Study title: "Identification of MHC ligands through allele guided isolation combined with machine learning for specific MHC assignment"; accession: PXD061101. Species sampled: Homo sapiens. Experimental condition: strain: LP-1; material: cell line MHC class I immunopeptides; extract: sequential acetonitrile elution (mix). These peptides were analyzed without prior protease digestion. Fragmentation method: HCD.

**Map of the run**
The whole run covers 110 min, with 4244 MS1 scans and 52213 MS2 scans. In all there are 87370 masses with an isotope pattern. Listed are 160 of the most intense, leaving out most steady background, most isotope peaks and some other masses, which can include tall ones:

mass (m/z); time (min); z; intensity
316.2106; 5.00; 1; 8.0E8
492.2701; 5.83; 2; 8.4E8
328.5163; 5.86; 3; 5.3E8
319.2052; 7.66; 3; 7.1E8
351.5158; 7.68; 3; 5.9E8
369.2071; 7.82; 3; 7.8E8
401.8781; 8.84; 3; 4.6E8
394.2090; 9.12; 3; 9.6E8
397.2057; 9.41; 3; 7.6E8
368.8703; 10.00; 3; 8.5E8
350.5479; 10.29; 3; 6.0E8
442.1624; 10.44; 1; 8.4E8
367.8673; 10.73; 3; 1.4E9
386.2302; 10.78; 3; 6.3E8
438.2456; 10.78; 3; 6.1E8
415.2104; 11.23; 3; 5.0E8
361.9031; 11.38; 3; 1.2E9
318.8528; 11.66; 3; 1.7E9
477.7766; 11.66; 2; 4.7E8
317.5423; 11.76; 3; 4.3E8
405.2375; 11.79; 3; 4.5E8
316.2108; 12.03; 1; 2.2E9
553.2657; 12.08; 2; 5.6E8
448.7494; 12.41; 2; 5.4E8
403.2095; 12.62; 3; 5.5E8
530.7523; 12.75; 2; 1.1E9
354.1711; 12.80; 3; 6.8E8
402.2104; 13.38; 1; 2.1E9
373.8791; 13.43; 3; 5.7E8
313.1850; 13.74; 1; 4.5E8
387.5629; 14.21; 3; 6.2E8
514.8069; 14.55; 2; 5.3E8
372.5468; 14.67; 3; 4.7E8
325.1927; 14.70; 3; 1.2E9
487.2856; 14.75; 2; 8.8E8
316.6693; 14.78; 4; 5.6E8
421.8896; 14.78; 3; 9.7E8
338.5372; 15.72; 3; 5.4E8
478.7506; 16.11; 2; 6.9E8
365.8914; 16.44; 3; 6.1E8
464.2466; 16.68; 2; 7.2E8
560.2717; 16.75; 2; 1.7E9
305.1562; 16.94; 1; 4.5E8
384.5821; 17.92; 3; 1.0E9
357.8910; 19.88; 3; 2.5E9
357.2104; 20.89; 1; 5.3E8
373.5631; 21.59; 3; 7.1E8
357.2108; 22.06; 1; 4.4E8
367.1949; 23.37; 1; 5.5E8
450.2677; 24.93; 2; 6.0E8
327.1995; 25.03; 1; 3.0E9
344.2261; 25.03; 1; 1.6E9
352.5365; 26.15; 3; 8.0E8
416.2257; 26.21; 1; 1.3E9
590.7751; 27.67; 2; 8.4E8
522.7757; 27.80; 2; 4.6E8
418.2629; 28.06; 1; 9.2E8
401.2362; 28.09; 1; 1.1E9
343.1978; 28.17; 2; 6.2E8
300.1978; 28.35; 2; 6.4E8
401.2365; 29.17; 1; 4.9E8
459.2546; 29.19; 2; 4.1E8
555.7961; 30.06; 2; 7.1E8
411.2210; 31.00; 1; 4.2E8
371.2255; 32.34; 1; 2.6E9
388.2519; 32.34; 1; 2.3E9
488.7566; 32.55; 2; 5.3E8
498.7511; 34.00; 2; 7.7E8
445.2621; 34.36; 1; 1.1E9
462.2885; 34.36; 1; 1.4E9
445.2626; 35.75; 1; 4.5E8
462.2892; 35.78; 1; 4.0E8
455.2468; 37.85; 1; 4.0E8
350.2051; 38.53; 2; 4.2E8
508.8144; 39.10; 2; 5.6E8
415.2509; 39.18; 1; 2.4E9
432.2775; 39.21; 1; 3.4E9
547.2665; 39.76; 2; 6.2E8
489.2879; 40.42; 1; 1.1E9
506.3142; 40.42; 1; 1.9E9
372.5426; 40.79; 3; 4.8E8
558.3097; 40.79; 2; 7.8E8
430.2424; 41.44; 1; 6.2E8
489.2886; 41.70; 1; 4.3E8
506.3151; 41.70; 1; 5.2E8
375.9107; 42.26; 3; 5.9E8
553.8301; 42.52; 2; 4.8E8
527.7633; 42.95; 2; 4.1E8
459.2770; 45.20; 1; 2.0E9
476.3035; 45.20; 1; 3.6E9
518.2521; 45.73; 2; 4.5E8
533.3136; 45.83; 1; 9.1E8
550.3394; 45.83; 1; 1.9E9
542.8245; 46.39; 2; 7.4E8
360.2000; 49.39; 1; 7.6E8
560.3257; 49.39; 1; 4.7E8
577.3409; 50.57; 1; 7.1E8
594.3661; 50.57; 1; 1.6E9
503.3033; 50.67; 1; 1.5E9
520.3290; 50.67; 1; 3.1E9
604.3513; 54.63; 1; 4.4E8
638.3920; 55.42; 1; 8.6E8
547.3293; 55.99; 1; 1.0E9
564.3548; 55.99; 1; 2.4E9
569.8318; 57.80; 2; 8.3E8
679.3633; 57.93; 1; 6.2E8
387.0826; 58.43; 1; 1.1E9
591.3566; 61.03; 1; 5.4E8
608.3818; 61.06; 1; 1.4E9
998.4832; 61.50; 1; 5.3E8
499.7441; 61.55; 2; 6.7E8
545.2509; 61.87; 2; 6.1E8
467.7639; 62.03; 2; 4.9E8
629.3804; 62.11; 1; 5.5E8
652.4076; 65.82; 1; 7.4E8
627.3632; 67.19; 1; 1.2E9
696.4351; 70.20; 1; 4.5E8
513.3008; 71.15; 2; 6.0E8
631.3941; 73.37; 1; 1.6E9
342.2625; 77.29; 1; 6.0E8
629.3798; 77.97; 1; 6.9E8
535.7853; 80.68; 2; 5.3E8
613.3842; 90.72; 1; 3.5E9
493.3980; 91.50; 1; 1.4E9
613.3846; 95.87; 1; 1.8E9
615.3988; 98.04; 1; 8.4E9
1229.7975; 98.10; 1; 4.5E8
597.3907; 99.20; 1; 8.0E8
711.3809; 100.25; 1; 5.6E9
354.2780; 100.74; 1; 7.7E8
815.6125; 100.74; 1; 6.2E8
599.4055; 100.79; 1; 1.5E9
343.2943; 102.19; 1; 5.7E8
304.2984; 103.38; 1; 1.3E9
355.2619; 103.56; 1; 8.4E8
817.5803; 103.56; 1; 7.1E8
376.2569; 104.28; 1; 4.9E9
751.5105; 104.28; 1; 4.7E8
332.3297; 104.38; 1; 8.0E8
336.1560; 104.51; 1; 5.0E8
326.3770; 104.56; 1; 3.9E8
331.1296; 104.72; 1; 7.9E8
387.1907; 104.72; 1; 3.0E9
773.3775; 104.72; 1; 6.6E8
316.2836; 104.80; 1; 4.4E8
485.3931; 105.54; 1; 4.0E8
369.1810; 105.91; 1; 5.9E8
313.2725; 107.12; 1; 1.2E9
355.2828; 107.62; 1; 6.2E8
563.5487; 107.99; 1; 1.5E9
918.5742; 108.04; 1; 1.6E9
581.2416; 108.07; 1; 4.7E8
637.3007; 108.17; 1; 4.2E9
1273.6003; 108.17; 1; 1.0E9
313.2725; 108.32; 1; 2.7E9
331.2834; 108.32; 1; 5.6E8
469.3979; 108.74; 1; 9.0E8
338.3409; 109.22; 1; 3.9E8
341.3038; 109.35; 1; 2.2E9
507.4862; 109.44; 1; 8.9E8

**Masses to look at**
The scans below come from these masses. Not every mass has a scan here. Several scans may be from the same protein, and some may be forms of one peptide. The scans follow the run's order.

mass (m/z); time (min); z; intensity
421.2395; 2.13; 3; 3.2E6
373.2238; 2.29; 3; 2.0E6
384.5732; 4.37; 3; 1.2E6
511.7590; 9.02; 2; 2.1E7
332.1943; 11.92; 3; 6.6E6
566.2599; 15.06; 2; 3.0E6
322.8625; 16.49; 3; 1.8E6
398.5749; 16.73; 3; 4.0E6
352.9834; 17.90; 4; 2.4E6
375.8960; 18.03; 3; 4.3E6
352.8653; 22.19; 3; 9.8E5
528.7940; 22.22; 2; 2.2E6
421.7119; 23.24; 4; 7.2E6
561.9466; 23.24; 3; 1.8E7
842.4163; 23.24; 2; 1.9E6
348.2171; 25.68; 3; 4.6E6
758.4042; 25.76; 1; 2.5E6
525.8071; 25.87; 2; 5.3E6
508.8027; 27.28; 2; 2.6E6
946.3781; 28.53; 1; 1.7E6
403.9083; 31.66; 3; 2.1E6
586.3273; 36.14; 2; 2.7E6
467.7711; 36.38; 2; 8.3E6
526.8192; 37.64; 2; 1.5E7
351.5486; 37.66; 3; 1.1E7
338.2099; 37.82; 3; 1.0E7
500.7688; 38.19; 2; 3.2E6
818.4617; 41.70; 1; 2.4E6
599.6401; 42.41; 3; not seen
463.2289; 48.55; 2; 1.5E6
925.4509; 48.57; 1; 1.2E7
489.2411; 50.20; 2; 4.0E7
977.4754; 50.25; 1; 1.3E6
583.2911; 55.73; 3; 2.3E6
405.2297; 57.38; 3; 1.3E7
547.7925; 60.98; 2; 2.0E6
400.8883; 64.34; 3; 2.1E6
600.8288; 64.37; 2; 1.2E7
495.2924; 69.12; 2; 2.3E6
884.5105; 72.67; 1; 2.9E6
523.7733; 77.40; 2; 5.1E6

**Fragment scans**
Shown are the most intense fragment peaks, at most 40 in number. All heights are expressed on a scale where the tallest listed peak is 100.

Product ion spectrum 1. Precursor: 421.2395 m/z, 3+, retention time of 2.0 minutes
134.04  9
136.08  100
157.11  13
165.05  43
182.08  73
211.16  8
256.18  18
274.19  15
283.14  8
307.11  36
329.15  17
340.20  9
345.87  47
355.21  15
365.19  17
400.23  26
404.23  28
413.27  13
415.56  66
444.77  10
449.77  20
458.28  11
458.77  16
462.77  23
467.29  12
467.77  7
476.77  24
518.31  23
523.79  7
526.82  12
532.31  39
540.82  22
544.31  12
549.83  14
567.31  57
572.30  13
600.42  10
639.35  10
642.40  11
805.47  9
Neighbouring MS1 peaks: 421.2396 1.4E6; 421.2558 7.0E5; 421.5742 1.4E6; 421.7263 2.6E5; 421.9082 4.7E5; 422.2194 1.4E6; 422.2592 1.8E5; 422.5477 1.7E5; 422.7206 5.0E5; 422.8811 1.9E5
Peak labels: 136.08 [imm. Y], 182.08 [y1], 329.15 [y2], 415.56 [parent-NH3(3+)], 458.28 [b7-H2O(2+)], 458.77 [b7-NH3(2+)], 467.29 [b7(2+)], 532.31 [b8-NH3(2+)], 540.82 [b8(2+)], 567.31 [y8(2+)], 642.40 [b5]
Top candidate: KTRKQKYFY
Confidence in the match: firm, 98%
Could also be: none
Protein: Dual specificity protein kinase CLK2 (CLK2, P49760)

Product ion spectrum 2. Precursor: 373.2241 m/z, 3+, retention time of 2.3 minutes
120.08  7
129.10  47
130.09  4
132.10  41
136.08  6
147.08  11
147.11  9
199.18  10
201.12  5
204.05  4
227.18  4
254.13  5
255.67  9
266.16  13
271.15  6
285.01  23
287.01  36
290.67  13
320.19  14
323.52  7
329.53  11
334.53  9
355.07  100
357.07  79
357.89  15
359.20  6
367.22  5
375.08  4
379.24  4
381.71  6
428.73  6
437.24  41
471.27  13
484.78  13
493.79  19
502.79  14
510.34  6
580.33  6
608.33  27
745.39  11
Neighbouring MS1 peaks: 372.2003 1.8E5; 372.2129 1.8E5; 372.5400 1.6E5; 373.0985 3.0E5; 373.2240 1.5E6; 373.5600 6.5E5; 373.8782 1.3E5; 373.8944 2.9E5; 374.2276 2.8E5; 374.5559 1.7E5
Peak labels: 132.10 [y1], 227.18 [y2-H2O], 254.13 [b2-NH3], 255.67 [y4(2+)], 271.15 [b2], 367.22 [parent-H2O(3+)], 379.24 [internal-HKI], 428.73 [b7-NH3(2+)], 437.24 [b7(2+)], 471.27 [b4], 484.78 [b8-H2O(2+)], 493.79 [b8(2+)], 510.34 [y4], 580.33 [a5], 608.33 [b5], 745.39 [b6]
Top candidate: NRISHHKIL
Confidence in the match: firm, 99%
Could also be: none
Protein: Copper-transporting ATPase 1 (ATP7A, Q04656)

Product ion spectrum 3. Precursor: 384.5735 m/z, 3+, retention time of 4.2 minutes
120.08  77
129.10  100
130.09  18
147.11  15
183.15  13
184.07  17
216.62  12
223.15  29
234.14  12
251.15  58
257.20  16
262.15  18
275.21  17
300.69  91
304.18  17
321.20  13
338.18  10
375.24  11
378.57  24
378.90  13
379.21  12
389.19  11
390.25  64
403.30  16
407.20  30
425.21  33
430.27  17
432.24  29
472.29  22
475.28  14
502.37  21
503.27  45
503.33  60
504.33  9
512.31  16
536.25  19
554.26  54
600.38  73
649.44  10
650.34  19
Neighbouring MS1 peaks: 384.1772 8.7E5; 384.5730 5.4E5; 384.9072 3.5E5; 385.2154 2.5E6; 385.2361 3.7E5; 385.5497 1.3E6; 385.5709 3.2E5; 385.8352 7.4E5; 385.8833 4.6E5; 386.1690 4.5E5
Peak labels: 120.08 [imm. F], 129.10 [y1-H2O], 130.09 [y1-NH3], 147.11 [y1], 216.62 [b3(2+)], 257.20 [y2-H2O], 275.21 [y2], 304.18 [b2], 378.57 [parent-H2O(3+)], 378.90 [parent-NH3(3+)], 403.30 [y3], 432.24 [b3], 475.28 [a4], 502.37 [y4], 503.27 [b4], 649.44 [y5], 650.34 [b5]
Top candidate: RFQAFVKKK
Confidence in the match: firm, 99%
Could also be: none
Protein: A-kinase anchor protein 13 (AKAP13, Q12802)

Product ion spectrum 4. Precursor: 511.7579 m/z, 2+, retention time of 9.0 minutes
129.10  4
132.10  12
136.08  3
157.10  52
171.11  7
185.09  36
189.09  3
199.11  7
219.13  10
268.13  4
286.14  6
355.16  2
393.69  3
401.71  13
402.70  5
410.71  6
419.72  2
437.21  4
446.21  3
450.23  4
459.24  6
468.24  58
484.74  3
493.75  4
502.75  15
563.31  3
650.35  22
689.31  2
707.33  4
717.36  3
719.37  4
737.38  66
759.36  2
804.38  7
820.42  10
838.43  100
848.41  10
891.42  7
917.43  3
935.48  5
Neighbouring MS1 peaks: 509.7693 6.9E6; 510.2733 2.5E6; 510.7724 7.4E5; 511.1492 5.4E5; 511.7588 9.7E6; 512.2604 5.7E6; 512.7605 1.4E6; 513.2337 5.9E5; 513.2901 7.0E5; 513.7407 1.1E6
Peak labels: 132.10 [y1], 157.10 [a2], 171.11 [internal-PT-CO], 185.09 [b2], 189.09 [internal-TS], 199.11 [internal-PT], 219.13 [y2], 268.13 [b3-H2O], 286.14 [b3], 355.16 [b4-H2O], 393.69 [b8-H2O(2+)], 402.70 [b8(2+)], 410.71 [y8-H2O(2+)], 419.72 [y8(2+)], 437.21 [b9-H2O(2+)], 446.21 [b9(2+)], 459.24 [y9-H2O(2+)], 468.24 [y9(2+)], 502.75 [parent-H2O(2+)], 563.31 [y5], 650.35 [y6], 717.36 [b7], 719.37 [y7-H2O], 737.38 [y7], 804.38 [b8], 820.42 [y8-H2O], 838.43 [y8], 891.42 [b9], 935.48 [y9]
Top candidate: SPTSSRTSSL
Confidence in the match: firm, 99%
Could also be: none
Protein: Cadherin EGF LAG seven-pass G-type receptor 1 (CELSR1, Q9NYQ6)

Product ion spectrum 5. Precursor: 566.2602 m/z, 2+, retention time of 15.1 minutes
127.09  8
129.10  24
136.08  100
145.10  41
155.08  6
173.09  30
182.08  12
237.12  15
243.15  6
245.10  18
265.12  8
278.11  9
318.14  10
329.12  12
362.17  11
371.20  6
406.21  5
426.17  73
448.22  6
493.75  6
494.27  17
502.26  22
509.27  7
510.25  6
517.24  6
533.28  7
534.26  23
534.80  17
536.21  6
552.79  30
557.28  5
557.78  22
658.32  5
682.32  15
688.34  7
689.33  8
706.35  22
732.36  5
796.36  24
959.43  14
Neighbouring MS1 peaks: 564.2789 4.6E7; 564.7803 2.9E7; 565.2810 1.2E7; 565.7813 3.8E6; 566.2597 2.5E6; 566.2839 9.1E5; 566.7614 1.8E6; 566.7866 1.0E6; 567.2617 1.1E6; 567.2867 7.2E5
Peak labels: 136.08 [imm. Y], 145.10 [a2], 155.08 [b2-H2O], 173.09 [b2], 182.08 [y1], 243.15 [internal-NK], 245.10 [internal-PM[Oxidation]], 265.12 [y2-CH4SO], 278.11 [internal-YN], 318.14 [b3-H2O], 329.12 [y2], 362.17 [y3-CH4SO], 371.20 [internal-NKQ], 406.21 [internal-YNK], 426.17 [y3], 534.26 [parent-CH4SO(2+)], 536.21 [y4-H2O], 682.32 [y5], 688.34 [b6-H2O], 689.33 [b6-NH3], 706.35 [b6], 732.36 [y6-CH4SO], 796.36 [y6], 959.43 [y7]
Top candidate: ATYNKQPM[Oxidation]Y
Confidence in the match: firm, 99%
Could also be: none
Protein: DNA (cytosine-5)-methyltransferase 3A (DNMT3A, Q9Y6K1)

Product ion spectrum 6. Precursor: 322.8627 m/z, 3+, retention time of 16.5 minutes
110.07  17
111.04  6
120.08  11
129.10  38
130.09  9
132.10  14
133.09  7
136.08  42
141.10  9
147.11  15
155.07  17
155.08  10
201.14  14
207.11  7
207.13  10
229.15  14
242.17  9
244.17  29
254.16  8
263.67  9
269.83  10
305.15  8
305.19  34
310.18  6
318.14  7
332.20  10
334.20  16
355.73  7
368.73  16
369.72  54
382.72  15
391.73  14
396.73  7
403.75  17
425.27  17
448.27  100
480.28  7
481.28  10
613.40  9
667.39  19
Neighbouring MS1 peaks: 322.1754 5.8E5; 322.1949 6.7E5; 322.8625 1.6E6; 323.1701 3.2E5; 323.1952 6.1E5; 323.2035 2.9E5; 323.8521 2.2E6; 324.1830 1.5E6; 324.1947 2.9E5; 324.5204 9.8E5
Peak labels: 132.10 [y1], 141.10 [a2], 229.15 [y2], 332.20 [b6-H2O(2+)], 369.72 [b7(2+)], 448.27 [y8(2+)], 667.39 [internal-PRVKEG]
Top candidate: APRVKEGPL
Confidence in the match: good, 90%
Could also be: none
Protein: ETS-related transcription factor Elf-4 (ELF4, Q99607)

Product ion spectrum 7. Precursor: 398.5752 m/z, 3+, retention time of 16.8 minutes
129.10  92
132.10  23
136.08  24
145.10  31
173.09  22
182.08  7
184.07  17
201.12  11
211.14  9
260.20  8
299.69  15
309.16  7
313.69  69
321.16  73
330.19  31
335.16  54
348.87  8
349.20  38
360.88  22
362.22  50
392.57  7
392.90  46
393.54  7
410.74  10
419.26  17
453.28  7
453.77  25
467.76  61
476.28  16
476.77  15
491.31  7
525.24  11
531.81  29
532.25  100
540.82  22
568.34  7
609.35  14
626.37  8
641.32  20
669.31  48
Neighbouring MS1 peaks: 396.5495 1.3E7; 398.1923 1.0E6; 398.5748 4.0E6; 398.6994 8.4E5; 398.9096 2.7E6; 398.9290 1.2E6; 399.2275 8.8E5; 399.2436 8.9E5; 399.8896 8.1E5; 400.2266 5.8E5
Peak labels: 132.10 [y1], 260.20 [y2], 309.16 [internal-PPN], 313.69 [b5(2+)], 349.20 [y6(2+)], 362.22 [b6(2+)], 392.57 [parent-H2O(3+)], 392.90 [parent-NH3(3+)], 410.74 [b7(2+)], 467.76 [b8(2+)], 531.81 [b9(2+)], 568.34 [y5], 609.35 [b5-NH3], 626.37 [b5]
Top candidate: RLRAEPPNKL
Confidence in the match: firm, 99%
Could also be: none
Protein: Dual specificity protein kinase CLK2 (CLK2, P49760)

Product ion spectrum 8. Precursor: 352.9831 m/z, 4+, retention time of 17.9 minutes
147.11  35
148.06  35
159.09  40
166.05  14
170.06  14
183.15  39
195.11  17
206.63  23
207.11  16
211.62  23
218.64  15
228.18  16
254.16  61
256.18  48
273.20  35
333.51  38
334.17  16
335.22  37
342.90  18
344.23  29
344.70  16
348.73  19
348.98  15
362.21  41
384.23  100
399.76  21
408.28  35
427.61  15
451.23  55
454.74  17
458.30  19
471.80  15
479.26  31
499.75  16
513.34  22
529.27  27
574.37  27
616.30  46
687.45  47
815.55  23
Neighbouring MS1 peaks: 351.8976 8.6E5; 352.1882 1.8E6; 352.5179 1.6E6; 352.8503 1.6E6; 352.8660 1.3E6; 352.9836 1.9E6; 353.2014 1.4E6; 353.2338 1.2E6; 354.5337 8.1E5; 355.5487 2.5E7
Peak labels: 147.11 [y1], 228.18 [a2], 256.18 [b2], 344.23 [y6(2+)], 348.73 [parent-NH3(4+)], 348.98 [parent-NH3(4+) 13C], 384.23 [b3], 399.76 [y7-NH3(2+)], 408.28 [y7(2+)], 513.34 [y9(2+)], 574.37 [y5], 687.45 [y6], 815.55 [y7]
Top candidate: RVQPIKLARVTK
Confidence in the match: firm, 99%
Could also be: none
Protein: Small ribosomal subunit protein eS28 (RPS28, P62857)

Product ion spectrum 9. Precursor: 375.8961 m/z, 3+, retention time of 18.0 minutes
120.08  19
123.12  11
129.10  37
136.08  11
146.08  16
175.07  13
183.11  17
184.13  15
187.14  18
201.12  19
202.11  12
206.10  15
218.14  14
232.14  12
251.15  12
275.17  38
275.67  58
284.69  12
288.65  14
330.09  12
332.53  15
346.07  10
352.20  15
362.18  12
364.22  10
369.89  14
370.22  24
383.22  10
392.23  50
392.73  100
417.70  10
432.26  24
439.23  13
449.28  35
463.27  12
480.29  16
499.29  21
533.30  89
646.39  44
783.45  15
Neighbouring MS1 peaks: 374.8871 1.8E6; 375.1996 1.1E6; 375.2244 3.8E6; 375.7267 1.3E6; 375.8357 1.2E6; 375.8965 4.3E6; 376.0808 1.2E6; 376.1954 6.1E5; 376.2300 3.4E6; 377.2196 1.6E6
Peak labels: 201.12 [y2-H2O], 232.14 [b4-NH3(2+)], 352.20 [internal-TIH], 369.89 [parent-H2O(3+)], 370.22 [parent-NH3(3+)], 383.22 [y7-H2O(2+)], 392.23 [y7(2+)], 432.26 [y4], 463.27 [b4-NH3], 480.29 [b4], 499.29 [y9(2+)], 533.30 [y5], 646.39 [y6], 783.45 [y7]
Top candidate: KTIHLTGRSL
Confidence in the match: firm, 99%
Could also be: none
Protein: N-sulphoglucosamine sulphohydrolase (SGSH, P51688)

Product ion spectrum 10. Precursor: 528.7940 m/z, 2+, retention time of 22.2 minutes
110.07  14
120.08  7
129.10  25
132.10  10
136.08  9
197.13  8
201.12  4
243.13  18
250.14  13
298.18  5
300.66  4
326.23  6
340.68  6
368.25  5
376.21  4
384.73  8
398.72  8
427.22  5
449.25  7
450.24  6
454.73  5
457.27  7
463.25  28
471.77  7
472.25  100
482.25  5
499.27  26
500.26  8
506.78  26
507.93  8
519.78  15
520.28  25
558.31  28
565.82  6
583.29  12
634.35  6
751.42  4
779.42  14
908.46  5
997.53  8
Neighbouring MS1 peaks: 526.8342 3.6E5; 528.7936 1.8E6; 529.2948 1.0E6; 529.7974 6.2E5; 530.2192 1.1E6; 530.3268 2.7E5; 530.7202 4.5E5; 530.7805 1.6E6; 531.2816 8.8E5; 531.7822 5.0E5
Peak labels: 132.10 [y1], 197.13 [internal-PV], 243.13 [y2-H2O], 250.14 [b4(2+)], 298.18 [internal-TPV], 300.66 [b5(2+)], 340.68 [b6-NH3(2+)], 398.72 [b7(2+)], 427.22 [internal-TPVE], 454.73 [b8-NH3(2+)], 457.27 [y4], 463.25 [b8(2+)], 482.25 [b4-NH3], 499.27 [b4], 520.28 [parent-NH3(2+)], 558.31 [y5], 583.29 [b5-NH3], 779.42 [b7-NH3], 908.46 [b8-NH3]
Top candidate: RARDTPVEL
Confidence in the match: firm, 99%
Could also be: none
Protein: Mitochondrial mRNA pseudouridine synthase RPUSD3 (RPUSD3, Q6P087)

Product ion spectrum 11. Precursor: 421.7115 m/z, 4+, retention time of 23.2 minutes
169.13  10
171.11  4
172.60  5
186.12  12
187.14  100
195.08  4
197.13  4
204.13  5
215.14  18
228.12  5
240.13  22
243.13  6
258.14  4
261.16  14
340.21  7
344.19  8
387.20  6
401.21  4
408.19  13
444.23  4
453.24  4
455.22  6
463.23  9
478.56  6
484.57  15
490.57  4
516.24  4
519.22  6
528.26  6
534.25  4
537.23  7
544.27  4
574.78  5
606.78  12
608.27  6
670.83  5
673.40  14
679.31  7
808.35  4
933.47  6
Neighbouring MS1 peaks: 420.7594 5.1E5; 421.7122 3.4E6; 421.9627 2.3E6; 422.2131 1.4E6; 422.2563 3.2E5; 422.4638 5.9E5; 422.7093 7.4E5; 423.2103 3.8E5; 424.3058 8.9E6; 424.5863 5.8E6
Peak labels: 186.12 [y2-H2O], 187.14 [a2], 197.13 [b2-H2O], 204.13 [y2], 215.14 [b2], 240.13 [internal-EK-H2O], 243.13 [internal-IE], 258.14 [internal-EK], 261.16 [y3], 344.19 [y4-CH4SO], 408.19 [y4], 490.57 [y13(3+)], 519.22 [y5-H2O], 528.26 [y14(3+)], 534.25 [internal-EKFE], 537.23 [y5], 544.27 [y6-CH4SO], 574.78 [y11-CH4SO(2+)], 606.78 [y11(2+)], 608.27 [y6], 670.83 [y12(2+)], 679.31 [y7], 808.35 [y8]
Top candidate: TIEKFEKEAAEM[Oxidation]GKG
Confidence in the match: firm, 99%
Could also be: none
Protein: Elongation factor 1-alpha 1 (EEF1A1, P68104) (or a close relative)

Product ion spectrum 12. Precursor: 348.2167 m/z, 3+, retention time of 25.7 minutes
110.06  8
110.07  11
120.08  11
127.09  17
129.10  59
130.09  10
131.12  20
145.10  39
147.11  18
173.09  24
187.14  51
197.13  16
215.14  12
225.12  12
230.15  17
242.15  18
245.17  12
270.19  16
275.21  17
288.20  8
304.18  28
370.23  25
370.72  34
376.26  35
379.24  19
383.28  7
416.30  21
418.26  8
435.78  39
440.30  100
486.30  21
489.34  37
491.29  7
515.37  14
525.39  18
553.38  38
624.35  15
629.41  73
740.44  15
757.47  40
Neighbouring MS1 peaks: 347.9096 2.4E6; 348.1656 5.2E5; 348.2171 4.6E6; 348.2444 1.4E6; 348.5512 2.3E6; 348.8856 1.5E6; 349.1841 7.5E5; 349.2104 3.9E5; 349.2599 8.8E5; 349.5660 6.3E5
Peak labels: 129.10 [y1-H2O], 130.09 [y1-NH3], 145.10 [a2], 147.11 [y1], 173.09 [b2], 370.72 [y6-NH3(2+)], 379.24 [y6(2+)], 416.30 [y3], 435.78 [y7(2+)], 486.30 [y8(2+)], 515.37 [y4], 629.41 [y5], 757.47 [y6]
Top candidate: ATLQNVLRK
Confidence in the match: firm, 98%
Could also be: none
Protein: Importin subunit beta-1 (KPNB1, Q14974)

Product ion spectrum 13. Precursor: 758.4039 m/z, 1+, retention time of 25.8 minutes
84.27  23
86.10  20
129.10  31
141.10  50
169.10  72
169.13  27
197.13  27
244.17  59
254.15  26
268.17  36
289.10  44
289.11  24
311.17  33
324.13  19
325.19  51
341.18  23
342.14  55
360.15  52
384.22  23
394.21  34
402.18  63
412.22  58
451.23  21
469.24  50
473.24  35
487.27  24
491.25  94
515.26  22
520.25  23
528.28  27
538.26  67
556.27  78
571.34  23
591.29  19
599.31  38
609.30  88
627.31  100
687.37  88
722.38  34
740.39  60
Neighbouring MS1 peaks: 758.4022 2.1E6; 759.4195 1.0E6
Peak labels: 86.10 [imm. L/I], 141.10 [a2], 169.10 [b2], 169.13 [internal-PV-CO], 197.13 [internal-PV], 254.15 [internal-PVG], 268.17 [b3], 289.11 [internal-GSGS], 325.19 [b4], 341.18 [internal-PVGS], 384.22 [a5], 394.21 [b5-H2O], 412.22 [b5], 451.23 [b6-H2O], 469.24 [b6], 473.24 [y6-H2O], 491.25 [y6], 528.28 [a7], 538.26 [b7-H2O], 556.27 [b7], 599.31 [a8], 609.30 [b8-H2O], 627.31 [b8], 687.37 [y8], 740.39 [parent-H2O]
Top candidate: APVGSGSAL
Confidence in the match: firm, 99%
Could also be: none
Protein: ETS-related transcription factor Elf-4 (ELF4, Q99607)

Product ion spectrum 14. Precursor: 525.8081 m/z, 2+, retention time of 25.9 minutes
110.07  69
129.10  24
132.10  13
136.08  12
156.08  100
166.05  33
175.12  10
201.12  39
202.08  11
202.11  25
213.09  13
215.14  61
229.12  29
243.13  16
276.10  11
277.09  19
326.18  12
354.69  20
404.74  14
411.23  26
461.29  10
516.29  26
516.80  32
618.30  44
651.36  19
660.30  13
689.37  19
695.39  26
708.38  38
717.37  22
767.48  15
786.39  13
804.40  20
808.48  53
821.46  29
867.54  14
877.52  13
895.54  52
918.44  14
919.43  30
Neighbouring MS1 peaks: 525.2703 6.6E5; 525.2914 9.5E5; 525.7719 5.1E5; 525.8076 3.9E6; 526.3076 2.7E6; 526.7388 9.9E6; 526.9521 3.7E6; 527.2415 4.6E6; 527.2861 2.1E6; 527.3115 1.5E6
Peak labels: 110.07 [imm. H], 156.08 [y1], 215.14 [a2], 243.13 [b2], 404.74 [y7(2+)], 461.29 [y8(2+)], 516.80 [parent-H2O(2+)], 695.39 [y6], 767.48 [b7], 808.48 [y7], 867.54 [a8], 877.52 [b8-H2O], 895.54 [b8]
Top candidate: EIIARIAQH
Confidence in the match: firm, 98%
Could also be: none
Protein: Atos homolog protein A (ATOSA, Q32MH5)

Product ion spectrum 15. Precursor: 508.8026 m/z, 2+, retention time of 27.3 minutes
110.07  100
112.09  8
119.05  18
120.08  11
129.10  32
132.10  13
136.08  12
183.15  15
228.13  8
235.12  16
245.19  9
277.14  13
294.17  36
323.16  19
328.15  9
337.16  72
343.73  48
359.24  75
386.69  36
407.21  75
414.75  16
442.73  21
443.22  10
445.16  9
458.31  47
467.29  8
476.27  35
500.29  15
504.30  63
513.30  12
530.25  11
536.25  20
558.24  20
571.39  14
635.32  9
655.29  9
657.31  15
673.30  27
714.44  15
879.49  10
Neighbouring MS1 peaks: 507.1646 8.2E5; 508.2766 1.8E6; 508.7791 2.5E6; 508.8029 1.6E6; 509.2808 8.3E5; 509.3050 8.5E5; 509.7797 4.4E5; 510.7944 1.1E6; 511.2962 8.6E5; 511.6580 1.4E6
Peak labels: 110.07 [imm. H], 112.09 [imm. R-NH3], 132.10 [y1], 414.75 [b7(2+)], 500.29 [parent-NH3(2+)], 504.30 [b4], 513.30 [y5], 714.44 [b6]
Top candidate: RPIHPINGL
Confidence in the match: good, 95%
Could also be: none
Protein: Cadherin EGF LAG seven-pass G-type receptor 1 (CELSR1, Q9NYQ6)

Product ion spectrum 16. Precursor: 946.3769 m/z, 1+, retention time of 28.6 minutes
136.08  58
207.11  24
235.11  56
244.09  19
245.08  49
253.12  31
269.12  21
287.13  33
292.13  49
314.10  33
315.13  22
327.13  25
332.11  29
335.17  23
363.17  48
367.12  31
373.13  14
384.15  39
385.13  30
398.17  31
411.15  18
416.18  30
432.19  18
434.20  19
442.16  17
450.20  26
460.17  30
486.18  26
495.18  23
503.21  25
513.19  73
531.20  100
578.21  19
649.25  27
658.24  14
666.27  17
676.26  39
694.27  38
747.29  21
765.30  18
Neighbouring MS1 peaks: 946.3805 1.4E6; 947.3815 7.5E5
Peak labels: 136.08 [imm. Y], 235.11 [y2-H2O], 245.08 [b2], 253.12 [y2], 287.13 [internal-SAGA], 292.13 [internal-GAY], 332.11 [b3], 363.17 [internal-AGAY], 385.13 [b4-H2O], 416.18 [y3], 442.16 [b5-H2O], 460.17 [b5], 513.19 [b6-H2O], 531.20 [b6], 666.27 [a7], 676.26 [b7-H2O], 694.27 [b7], 747.29 [b8-H2O], 765.30 [b8]
Top candidate: DESAGAYAY
Confidence in the match: firm, 99%
Could also be: none
Protein: Inositol hexakisphosphate kinase 2 (IP6K2, Q9UHH9)

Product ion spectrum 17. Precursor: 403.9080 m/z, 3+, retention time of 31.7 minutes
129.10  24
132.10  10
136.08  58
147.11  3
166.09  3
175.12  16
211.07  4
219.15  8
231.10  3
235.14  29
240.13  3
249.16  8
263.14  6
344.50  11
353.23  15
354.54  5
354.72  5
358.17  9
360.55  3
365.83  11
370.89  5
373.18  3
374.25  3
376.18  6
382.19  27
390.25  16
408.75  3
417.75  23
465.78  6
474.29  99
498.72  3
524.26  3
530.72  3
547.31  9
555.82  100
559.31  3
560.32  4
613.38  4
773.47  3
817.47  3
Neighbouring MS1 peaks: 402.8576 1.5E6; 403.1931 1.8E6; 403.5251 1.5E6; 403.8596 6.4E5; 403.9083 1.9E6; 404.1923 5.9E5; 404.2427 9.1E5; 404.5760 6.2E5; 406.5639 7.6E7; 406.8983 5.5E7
Peak labels: 136.08 [imm. Y], 175.12 [y1], 235.14 [a2], 263.14 [b2], 353.23 [y5(2+)], 370.89 [y8(3+)], 408.75 [y6-H2O(2+)], 417.75 [y6(2+)], 465.78 [y7-NH3(2+)], 474.29 [y7(2+)], 547.31 [y8-NH3(2+)], 555.82 [y8(2+)], 560.32 [y4-NH3], 817.47 [y6-NH3]
Top candidate: VYIEKFVRR
Confidence in the match: firm, 99%
Could also be: none
Protein: Thioredoxin domain-containing protein 11 (TXNDC11, Q6PKC3)

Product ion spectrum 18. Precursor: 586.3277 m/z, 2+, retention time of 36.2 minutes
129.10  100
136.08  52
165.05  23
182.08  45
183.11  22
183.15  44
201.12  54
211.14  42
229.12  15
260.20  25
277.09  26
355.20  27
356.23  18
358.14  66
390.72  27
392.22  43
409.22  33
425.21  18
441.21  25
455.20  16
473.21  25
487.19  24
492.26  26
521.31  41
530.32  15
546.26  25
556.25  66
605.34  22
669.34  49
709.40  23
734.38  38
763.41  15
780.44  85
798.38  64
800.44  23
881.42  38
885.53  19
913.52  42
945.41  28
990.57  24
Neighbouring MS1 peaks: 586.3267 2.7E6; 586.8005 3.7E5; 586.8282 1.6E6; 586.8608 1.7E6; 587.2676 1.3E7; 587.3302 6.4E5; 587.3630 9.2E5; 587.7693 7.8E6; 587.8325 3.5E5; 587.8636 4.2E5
Peak labels: 136.08 [imm. Y], 182.08 [y1], 355.20 [b6(2+)], 356.23 [b3], 390.72 [b7(2+)], 392.22 [y3], 425.21 [internal-PQQA], 709.40 [b6], 763.41 [b7-NH3], 780.44 [b7], 990.57 [b9]
Top candidate: KLNPQQAPLY
Confidence in the match: good, 90%
Could also be: none
Protein: A-kinase anchor protein 13 (AKAP13, Q12802)

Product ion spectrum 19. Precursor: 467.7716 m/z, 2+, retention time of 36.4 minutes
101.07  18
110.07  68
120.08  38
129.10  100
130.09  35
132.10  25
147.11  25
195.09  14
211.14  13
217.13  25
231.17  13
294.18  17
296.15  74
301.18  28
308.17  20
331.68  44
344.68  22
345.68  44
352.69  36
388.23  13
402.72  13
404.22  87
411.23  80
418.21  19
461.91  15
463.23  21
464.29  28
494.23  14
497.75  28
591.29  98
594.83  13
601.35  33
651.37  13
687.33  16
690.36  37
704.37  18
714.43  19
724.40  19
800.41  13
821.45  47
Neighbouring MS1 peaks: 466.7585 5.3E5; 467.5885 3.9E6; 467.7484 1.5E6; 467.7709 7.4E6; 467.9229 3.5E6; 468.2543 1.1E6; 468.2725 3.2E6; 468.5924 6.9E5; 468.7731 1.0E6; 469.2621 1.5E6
Peak labels: 101.07 [imm. Q], 110.07 [imm. H], 132.10 [y1], 211.14 [b2], 231.17 [y2], 352.69 [b6(2+)], 402.72 [y7-NH3(2+)], 411.23 [y7(2+)], 494.23 [internal-QVEH], 690.36 [internal-PQVEHV], 704.37 [b6], 724.40 [y6], 821.45 [y7]
Top candidate: LPQVEHVL
Confidence in the match: tentative, 60%
Could also be: LPHQDVLI (speculative, 5%); IPVEHQVL (speculative, 5%)
Likely also present: KTNDEVIHGIFK (3+), giving 147.11 [y1], 294.18 [y2], 464.29 [y4], 601.35 [y5], 687.33 [b6], 714.43 [y6], 800.41 [b7]

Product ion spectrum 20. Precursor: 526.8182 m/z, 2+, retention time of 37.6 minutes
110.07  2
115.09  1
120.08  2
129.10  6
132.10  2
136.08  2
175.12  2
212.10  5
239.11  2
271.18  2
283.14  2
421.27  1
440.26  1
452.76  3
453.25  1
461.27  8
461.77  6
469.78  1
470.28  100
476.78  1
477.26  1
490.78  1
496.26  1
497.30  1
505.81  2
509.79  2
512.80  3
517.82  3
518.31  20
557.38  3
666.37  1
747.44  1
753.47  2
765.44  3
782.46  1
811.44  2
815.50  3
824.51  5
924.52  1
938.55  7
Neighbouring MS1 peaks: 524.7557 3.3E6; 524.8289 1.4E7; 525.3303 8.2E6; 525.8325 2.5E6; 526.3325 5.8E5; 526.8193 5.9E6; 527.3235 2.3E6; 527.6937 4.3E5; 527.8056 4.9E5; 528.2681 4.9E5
Peak labels: 132.10 [y1], 212.10 [b2], 271.18 [y2-NH3], 283.14 [b3], 421.27 [y8(2+)], 452.76 [b9-NH3(2+)], 461.27 [b9(2+)], 469.78 [y9-NH3(2+)], 496.26 [b5], 517.82 [parent-H2O(2+)], 518.31 [parent-NH3(2+)], 557.38 [y5], 666.37 [b7], 753.47 [y7-NH3], 765.44 [b8], 824.51 [y8-NH3], 938.55 [y9-NH3]
Top candidate: PNAGRGLVRL
Confidence in the match: good, 95%
Could also be: none
Protein: DNA repair nuclease/redox regulator APEX1 (APEX1, P27695)

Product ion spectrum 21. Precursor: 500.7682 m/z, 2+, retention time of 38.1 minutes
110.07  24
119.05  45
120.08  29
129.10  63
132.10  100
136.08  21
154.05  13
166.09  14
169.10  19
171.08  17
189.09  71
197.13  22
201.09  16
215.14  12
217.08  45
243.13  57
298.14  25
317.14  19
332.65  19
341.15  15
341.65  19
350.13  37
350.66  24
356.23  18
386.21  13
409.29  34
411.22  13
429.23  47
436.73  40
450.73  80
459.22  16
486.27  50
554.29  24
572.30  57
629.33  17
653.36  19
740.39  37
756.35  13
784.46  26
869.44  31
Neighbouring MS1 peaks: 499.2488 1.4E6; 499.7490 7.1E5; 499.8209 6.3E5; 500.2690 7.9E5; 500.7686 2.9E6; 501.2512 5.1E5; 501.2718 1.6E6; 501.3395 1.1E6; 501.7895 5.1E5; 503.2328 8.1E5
Peak labels: 132.10 [y1], 169.10 [internal-PA], 189.09 [a2], 201.09 [internal-AE], 217.08 [b2], 243.13 [y2-H2O], 298.14 [internal-PAE], 356.23 [internal-NKL], 411.22 [y4-H2O], 429.23 [y4], 459.22 [b4], 554.29 [b5-H2O], 572.30 [b5], 740.39 [b7], 784.46 [y7], 869.44 [b8]
Top candidate: SENKLPAEL
Confidence in the match: firm, 99%
Could also be: none
Protein: DNA repair nuclease/redox regulator APEX1 (APEX1, P27695)

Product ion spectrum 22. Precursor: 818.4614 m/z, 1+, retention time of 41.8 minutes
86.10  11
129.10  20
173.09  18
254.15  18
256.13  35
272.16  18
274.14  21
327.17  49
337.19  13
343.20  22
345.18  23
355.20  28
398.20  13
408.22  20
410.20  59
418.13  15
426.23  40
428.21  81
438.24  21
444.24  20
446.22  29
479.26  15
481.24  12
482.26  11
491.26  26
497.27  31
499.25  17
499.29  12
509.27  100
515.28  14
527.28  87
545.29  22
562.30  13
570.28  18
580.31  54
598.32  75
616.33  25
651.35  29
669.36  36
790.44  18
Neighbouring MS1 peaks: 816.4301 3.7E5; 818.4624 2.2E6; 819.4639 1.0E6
Peak labels: 86.10 [imm. L/I], 173.09 [b2], 254.15 [internal-ATV-H2O], 272.16 [internal-ATV], 274.14 [b3], 327.17 [b4-H2O], 343.20 [internal-ATVA], 345.18 [b4], 428.21 [b5-H2O], 446.22 [b5], 527.28 [b6-H2O], 545.29 [b6], 598.32 [b7-H2O], 616.33 [b7], 669.36 [b8-H2O]
Top candidate: TATATVAAL
Confidence in the match: good, 95%
Could also be: none
Protein: Zinc finger MIZ domain-containing protein 2 (ZMIZ2, Q8NF64) (or a close relative)

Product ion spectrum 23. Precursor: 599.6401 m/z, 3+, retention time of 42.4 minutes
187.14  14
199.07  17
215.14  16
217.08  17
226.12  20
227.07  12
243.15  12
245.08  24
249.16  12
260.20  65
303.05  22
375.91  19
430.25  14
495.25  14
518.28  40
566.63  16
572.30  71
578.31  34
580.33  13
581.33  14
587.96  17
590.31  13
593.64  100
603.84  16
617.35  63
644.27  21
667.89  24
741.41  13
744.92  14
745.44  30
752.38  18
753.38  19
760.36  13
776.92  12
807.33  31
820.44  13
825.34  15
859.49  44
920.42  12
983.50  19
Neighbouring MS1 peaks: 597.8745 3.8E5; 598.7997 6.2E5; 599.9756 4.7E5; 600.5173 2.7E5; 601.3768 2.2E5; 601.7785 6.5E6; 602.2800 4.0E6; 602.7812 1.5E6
Peak labels: 217.08 [a2], 227.07 [b2-H2O], 243.15 [internal-NK], 245.08 [b2], 260.20 [y2], 430.25 [y7(2+)], 518.28 [y4], 578.31 [parent-CH4SO(3+)], 593.64 [parent-H2O(3+)], 603.84 [y10(2+)], 617.35 [y5], 644.27 [b6-H2O], 667.89 [y11(2+)], 741.41 [y12(2+)], 744.92 [y13-CH4SO(2+)], 745.44 [y6], 760.36 [b13-H2O(2+)], 776.92 [y13(2+)], 807.33 [b7-H2O], 825.34 [b7], 859.49 [y7], 920.42 [b8-H2O]
Top candidate: EDAM[Oxidation]KAYINKVEELK
Confidence in the match: firm, 99%
Could also be: none
Protein: Acyl-CoA-binding protein (DBI, P07108)

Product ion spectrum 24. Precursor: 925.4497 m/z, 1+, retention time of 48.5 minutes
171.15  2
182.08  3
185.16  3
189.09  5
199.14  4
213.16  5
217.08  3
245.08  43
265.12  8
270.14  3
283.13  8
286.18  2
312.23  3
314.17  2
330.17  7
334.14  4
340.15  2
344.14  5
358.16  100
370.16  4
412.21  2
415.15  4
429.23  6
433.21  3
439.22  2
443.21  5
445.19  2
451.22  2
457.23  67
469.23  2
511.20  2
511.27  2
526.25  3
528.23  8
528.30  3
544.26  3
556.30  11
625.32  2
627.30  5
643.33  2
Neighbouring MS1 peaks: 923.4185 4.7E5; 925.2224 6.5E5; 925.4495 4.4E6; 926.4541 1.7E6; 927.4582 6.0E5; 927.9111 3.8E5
Peak labels: 171.15 [internal-VV-CO], 182.08 [y1], 185.16 [internal-IV-CO], 189.09 [internal-ST], 199.14 [internal-VV], 213.16 [internal-IV], 217.08 [a2], 245.08 [b2], 265.12 [y2-H2O], 283.13 [y2], 286.18 [internal-VVS], 312.23 [internal-IVV], 330.17 [a3], 358.16 [b3], 370.16 [y3], 429.23 [a4], 439.22 [b4-H2O], 451.22 [y4-H2O], 457.23 [b4], 469.23 [y4], 528.30 [a5], 556.30 [b5], 625.32 [b6-H2O], 643.33 [b6]
Top candidate: DEIVVSTY
Confidence in the match: firm, 99%
Could also be: none
Protein: BBSome complex member BBS7 (BBS7, Q8IWZ6)

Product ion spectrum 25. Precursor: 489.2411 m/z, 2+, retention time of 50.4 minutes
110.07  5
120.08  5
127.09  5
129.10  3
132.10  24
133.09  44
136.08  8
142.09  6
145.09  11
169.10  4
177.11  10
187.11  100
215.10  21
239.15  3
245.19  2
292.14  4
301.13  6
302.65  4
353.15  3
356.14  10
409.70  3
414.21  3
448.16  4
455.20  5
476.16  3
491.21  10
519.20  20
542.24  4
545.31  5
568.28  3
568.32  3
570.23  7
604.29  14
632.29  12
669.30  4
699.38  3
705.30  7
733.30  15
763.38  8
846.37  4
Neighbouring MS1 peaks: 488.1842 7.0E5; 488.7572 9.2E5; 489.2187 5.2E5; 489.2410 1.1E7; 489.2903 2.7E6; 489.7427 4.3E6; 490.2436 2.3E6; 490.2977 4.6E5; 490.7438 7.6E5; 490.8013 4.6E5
Peak labels: 110.07 [imm. H], 132.10 [y1], 136.08 [imm. Y], 187.11 [a2], 215.10 [b2], 245.19 [y2], 301.13 [internal-HY], 356.14 [internal-AM[Oxidation]H], 414.21 [internal-HYI], 448.16 [internal-M[Oxidation]HY], 455.20 [internal-VAM[Oxidation]H], 519.20 [internal-AM[Oxidation]HY], 542.24 [a5], 545.31 [y4], 570.23 [b5], 669.30 [b6-CH4SO], 699.38 [y6-CH4SO], 705.30 [a6], 733.30 [b6], 763.38 [y6], 846.37 [b7]
Top candidate: DVAM[Oxidation]HYIL
Confidence in the match: firm, 99%
Could also be: none
Protein: Exportin-5 (XPO5, Q9HAV4)

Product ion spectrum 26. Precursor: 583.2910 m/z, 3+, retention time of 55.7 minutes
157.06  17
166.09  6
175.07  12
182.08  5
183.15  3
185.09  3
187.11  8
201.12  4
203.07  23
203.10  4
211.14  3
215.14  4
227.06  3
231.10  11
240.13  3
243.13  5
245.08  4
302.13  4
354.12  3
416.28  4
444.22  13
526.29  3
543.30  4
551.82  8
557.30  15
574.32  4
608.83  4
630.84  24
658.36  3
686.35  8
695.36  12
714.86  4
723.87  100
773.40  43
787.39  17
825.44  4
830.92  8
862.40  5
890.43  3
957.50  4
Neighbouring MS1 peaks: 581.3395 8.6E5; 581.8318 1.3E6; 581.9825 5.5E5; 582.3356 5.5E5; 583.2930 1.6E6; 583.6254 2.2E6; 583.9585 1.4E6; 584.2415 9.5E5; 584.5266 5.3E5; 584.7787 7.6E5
Peak labels: no assignments
Top candidate: unassigned

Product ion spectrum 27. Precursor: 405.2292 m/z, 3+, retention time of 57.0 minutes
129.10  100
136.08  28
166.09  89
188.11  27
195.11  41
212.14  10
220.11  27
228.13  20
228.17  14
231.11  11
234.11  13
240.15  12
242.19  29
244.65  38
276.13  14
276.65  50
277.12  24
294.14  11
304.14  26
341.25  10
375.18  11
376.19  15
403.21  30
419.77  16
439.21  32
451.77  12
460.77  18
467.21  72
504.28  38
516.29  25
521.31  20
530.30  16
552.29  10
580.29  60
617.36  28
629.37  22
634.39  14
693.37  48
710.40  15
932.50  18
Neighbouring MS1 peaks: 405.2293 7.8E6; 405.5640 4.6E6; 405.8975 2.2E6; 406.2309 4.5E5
Peak labels: 136.08 [imm. Y], 166.09 [y1], 228.13 [internal-VQ], 228.17 [internal-KV], 234.11 [b3(2+)], 240.15 [b2-CH4SO], 242.19 [internal-LK], 276.13 [y2-H2O], 277.12 [y2-NH3], 294.14 [y2], 304.14 [b2], 341.25 [internal-LKV], 376.19 [y3-NH3], 403.21 [b3-CH4SO], 439.21 [a3], 451.77 [b7-H2O(2+)], 460.77 [b7(2+)], 467.21 [b3], 504.28 [y4-NH3], 516.29 [b8-NH3(2+)], 521.31 [y4], 552.29 [a4], 580.29 [b4], 617.36 [y5-NH3], 629.37 [b5-CH4SO], 634.39 [y5], 693.37 [b5]
Top candidate: M[Oxidation]RYLLKVQF
Confidence in the match: firm, 99%
Could also be: none
Protein: Poly [ADP-ribose] polymerase 2 (PARP2, Q9UGN5)

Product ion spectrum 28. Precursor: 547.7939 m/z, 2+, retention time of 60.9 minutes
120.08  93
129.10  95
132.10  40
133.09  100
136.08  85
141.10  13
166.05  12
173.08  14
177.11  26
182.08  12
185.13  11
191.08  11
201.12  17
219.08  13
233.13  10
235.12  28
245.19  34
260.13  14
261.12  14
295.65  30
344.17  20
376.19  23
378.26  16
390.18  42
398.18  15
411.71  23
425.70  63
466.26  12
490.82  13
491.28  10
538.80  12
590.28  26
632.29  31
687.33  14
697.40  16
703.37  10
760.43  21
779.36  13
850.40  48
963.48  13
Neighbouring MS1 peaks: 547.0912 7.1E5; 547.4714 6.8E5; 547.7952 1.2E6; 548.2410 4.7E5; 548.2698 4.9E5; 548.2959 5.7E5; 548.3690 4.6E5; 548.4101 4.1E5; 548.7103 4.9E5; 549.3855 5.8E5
Peak labels: 120.08 [imm. F], 132.10 [y1], 136.08 [imm. Y], 185.13 [internal-AL], 233.13 [a2], 235.12 [internal-PH], 245.19 [y2], 261.12 [b2], 390.18 [b6(2+)], 398.18 [b3], 425.70 [b7(2+)], 466.26 [y8(2+)], 632.29 [b5], 687.33 [internal-PHPHFA], 697.40 [y6], 779.36 [b6], 850.40 [b7], 963.48 [b8]
Top candidate: YPHPHFALL
Confidence in the match: firm, 99%
Could also be: none
Protein: Ankyrin repeat and KH domain-containing protein 1 (ANKHD1, Q8IWZ3)

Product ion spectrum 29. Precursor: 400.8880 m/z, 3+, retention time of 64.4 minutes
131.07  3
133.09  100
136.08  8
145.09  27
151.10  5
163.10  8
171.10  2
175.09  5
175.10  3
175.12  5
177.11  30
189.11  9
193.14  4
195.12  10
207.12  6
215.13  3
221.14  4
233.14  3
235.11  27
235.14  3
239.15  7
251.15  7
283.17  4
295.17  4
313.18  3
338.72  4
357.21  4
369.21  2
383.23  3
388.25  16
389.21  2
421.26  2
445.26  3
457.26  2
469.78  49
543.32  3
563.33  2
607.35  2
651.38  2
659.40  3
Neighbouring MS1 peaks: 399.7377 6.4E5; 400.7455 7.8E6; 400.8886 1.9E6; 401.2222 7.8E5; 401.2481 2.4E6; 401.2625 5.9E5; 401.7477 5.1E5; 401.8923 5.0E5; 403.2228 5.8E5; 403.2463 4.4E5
Peak labels: 136.08 [imm. Y], 175.12 [y1], 235.11 [a2], 338.72 [y5(2+)], 388.25 [y6(2+)], 421.26 [y3], 469.78 [y7(2+)], 543.32 [y8(2+)], 659.40 [y5-NH3]
Top candidate: DFYVRVFVR
Confidence in the match: firm, 99%
Could also be: none
Protein: tRNA (guanine(26)-N(2))-dimethyltransferase (TRMT1, Q9NXH9)

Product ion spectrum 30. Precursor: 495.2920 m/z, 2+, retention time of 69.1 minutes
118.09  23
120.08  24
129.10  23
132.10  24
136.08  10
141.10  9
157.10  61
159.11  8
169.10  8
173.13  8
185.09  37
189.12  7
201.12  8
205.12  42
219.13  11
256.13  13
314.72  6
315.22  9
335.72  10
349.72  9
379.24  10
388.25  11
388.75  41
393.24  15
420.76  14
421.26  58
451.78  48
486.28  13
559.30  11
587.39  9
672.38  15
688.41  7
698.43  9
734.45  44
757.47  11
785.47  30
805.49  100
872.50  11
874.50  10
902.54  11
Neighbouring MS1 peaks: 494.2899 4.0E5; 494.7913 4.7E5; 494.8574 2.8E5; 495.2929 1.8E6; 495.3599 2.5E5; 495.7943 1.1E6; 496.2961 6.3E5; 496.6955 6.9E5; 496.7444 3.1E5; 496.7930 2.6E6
Peak labels: 118.09 [y1], 120.08 [imm. F], 141.10 [internal-PA-CO], 157.10 [a2], 169.10 [internal-PA], 173.13 [internal-LS-CO], 185.09 [b2], 201.12 [internal-LS], 205.12 [y2], 256.13 [b3], 393.24 [b7(2+)], 451.78 [y8(2+)], 559.30 [b5], 587.39 [y5], 672.38 [b6], 698.43 [internal-PAFRIL], 734.45 [y6], 757.47 [a7], 785.47 [b7], 805.49 [y7], 872.50 [b8], 902.54 [y8]
Top candidate: SPAFRILSV
Confidence in the match: firm, 99%
Could also be: none
Protein: tRNA (guanine(26)-N(2))-dimethyltransferase (TRMT1, Q9NXH9)

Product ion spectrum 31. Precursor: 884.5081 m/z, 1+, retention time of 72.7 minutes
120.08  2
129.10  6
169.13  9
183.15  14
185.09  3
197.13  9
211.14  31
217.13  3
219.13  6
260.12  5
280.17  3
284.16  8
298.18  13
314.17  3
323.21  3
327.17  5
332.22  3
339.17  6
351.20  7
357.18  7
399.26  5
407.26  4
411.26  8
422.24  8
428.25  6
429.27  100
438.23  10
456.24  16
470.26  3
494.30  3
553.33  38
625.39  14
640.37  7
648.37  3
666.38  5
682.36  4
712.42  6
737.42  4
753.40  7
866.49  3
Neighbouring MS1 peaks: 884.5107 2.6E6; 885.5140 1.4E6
Peak labels: 169.13 [internal-PV-CO], 183.15 [internal-PL-CO], 185.09 [internal-SP], 197.13 [internal-PV], 211.14 [internal-PL], 219.13 [y2], 260.12 [b3], 280.17 [internal-PLS-H2O], 284.16 [internal-SPV], 298.18 [internal-PLS], 332.22 [y3], 339.17 [b4-H2O], 357.18 [b4], 407.26 [internal-PVPL], 411.26 [y4-H2O], 428.25 [a5], 429.27 [y4], 438.23 [b5-H2O], 456.24 [b5], 494.30 [internal-PVPLS], 625.39 [y6], 648.37 [b7-H2O], 666.38 [b7], 712.42 [y7]
Top candidate: TASPVPLSL
Confidence in the match: firm, 99%
Could also be: none
Protein: Metal transporter CNNM2 (CNNM2, Q9H8M5)
Likely also present: FPSPGPVAL (1+), giving 399.26 [y4], 553.33 [y6], 640.37 [y7], 682.36 [b7], 737.42 [y8]

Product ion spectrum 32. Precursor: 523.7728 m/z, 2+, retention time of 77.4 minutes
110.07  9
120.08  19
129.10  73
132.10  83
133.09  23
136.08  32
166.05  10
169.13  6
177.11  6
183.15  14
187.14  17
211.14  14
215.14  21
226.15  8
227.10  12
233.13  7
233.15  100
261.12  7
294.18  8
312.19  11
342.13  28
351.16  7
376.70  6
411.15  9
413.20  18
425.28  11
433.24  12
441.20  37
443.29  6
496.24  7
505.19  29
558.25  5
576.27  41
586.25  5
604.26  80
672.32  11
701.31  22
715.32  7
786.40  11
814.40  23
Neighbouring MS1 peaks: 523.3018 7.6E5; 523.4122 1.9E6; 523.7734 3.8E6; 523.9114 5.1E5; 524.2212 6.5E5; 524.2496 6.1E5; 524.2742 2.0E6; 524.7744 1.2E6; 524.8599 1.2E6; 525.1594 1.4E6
Peak labels: 132.10 [y1], 136.08 [imm. Y], 183.15 [internal-PI-CO], 211.14 [internal-PI], 215.14 [y2-H2O], 227.10 [internal-PE], 233.13 [a2], 233.15 [y2], 261.12 [b2], 294.18 [internal-PIT-H2O], 312.19 [internal-PIT], 342.13 [internal-PED], 425.28 [y4-H2O], 441.20 [internal-PEDV], 443.29 [y4], 505.19 [b4], 576.27 [a5], 586.25 [b5-H2O], 604.26 [b5], 701.31 [b6], 786.40 [a7], 814.40 [b7]
Top candidate: YPEDVPITL
Confidence in the match: firm, 99%
Could also be: none
Protein: Thioredoxin domain-containing protein 11 (TXNDC11, Q6PKC3)

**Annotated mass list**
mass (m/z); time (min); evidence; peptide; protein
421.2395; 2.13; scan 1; KTRKQKYFY; CLK2
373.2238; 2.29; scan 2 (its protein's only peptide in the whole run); NRISHHKIL; ATP7A (rests on one peptide)
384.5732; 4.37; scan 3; RFQAFVKKK; AKAP13
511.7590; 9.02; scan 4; SPTSSRTSSL; CELSR1
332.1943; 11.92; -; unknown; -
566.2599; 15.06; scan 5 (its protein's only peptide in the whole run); ATYNKQPM[Oxidation]Y; DNMT3A (rests on one peptide)
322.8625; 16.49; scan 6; APRVKEGPL; ELF4
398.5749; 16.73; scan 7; RLRAEPPNKL; CLK2
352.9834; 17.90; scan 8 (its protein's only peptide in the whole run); RVQPIKLARVTK; RPS28 (rests on one peptide)
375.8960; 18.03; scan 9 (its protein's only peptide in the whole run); KTIHLTGRSL; SGSH (rests on one peptide)
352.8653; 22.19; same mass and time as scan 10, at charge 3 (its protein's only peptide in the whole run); RARDTPVEL; RPUSD3 (rests on one peptide)
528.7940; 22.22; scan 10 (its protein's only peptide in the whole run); RARDTPVEL; RPUSD3 (rests on one peptide)
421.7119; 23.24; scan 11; TIEKFEKEAAEM[Oxidation]GKG; EEF1A1 (or a close relative)
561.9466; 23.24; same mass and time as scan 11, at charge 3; TIEKFEKEAAEM[Oxidation]GKG; EEF1A1 (or a close relative)
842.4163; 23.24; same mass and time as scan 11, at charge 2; TIEKFEKEAAEM[Oxidation]GKG; EEF1A1 (or a close relative)
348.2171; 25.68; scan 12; ATLQNVLRK; KPNB1
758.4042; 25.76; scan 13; APVGSGSAL; ELF4
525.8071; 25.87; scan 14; EIIARIAQH; ATOSA
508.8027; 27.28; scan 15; RPIHPINGL; CELSR1
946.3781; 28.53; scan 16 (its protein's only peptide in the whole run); DESAGAYAY; IP6K2 (rests on one peptide)
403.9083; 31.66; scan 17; VYIEKFVRR; TXNDC11
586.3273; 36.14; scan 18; KLNPQQAPLY; AKAP13
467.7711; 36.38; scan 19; LPQVEHVL (uncertain); -
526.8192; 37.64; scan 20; PNAGRGLVRL; APEX1
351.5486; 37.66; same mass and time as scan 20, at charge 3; PNAGRGLVRL; APEX1
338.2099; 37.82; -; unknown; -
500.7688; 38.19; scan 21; SENKLPAEL; APEX1
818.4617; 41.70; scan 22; TATATVAAL; ZMIZ2 (or a close relative)
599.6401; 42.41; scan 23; EDAM[Oxidation]KAYINKVEELK; DBI
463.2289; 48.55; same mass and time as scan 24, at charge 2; DEIVVSTY; BBS7
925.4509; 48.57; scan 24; DEIVVSTY; BBS7
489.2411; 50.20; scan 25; DVAM[Oxidation]HYIL; XPO5
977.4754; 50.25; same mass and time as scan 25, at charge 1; DVAM[Oxidation]HYIL; XPO5
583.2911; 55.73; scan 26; unknown; -
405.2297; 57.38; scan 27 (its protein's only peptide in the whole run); M[Oxidation]RYLLKVQF; PARP2 (rests on one peptide)
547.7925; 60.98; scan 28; YPHPHFALL; ANKHD1
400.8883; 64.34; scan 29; DFYVRVFVR; TRMT1
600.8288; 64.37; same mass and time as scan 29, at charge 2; DFYVRVFVR; TRMT1
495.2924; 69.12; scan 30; SPAFRILSV; TRMT1
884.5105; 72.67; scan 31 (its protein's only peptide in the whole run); TASPVPLSL; CNNM2 (rests on one peptide)
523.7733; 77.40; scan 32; YPEDVPITL; TXNDC11

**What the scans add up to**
- Scans 1 and 7: 2 peptides of Dual specificity protein kinase CLK2 (CLK2, P49760). These scans cover residues 407-415 and 481-490 of its 499 residues.
- Scans 3 and 18: 2 peptides of A-kinase anchor protein 13 (AKAP13, Q12802). These scans cover residues 2-11 and 2120-2128 of its 2813 residues.
- Scans 4 and 15: 2 peptides of Cadherin EGF LAG seven-pass G-type receptor 1 (CELSR1, Q9NYQ6). These scans cover residues 1339-1347 and 2960-2969 of its 3014 residues.
- Scans 6 and 13: 2 peptides of ETS-related transcription factor Elf-4 (ELF4, Q99607). These scans cover residues 409-417 and 533-541 of its 663 residues.
- Scans 17 and 32: 2 peptides of Thioredoxin domain-containing protein 11 (TXNDC11, Q6PKC3). These scans cover residues 203-211 and 779-787 of its 985 residues.
- Scans 20 and 21: 2 peptides of DNA repair nuclease/redox regulator APEX1 (APEX1, P27695). These scans cover residues 100-108 and 173-182 of its 318 residues.
- Scans 29 and 30: 2 peptides of tRNA (guanine(26)-N(2))-dimethyltransferase (TRMT1, Q9NXH9). These scans cover residues 319-327 and 517-525 of its 659 residues.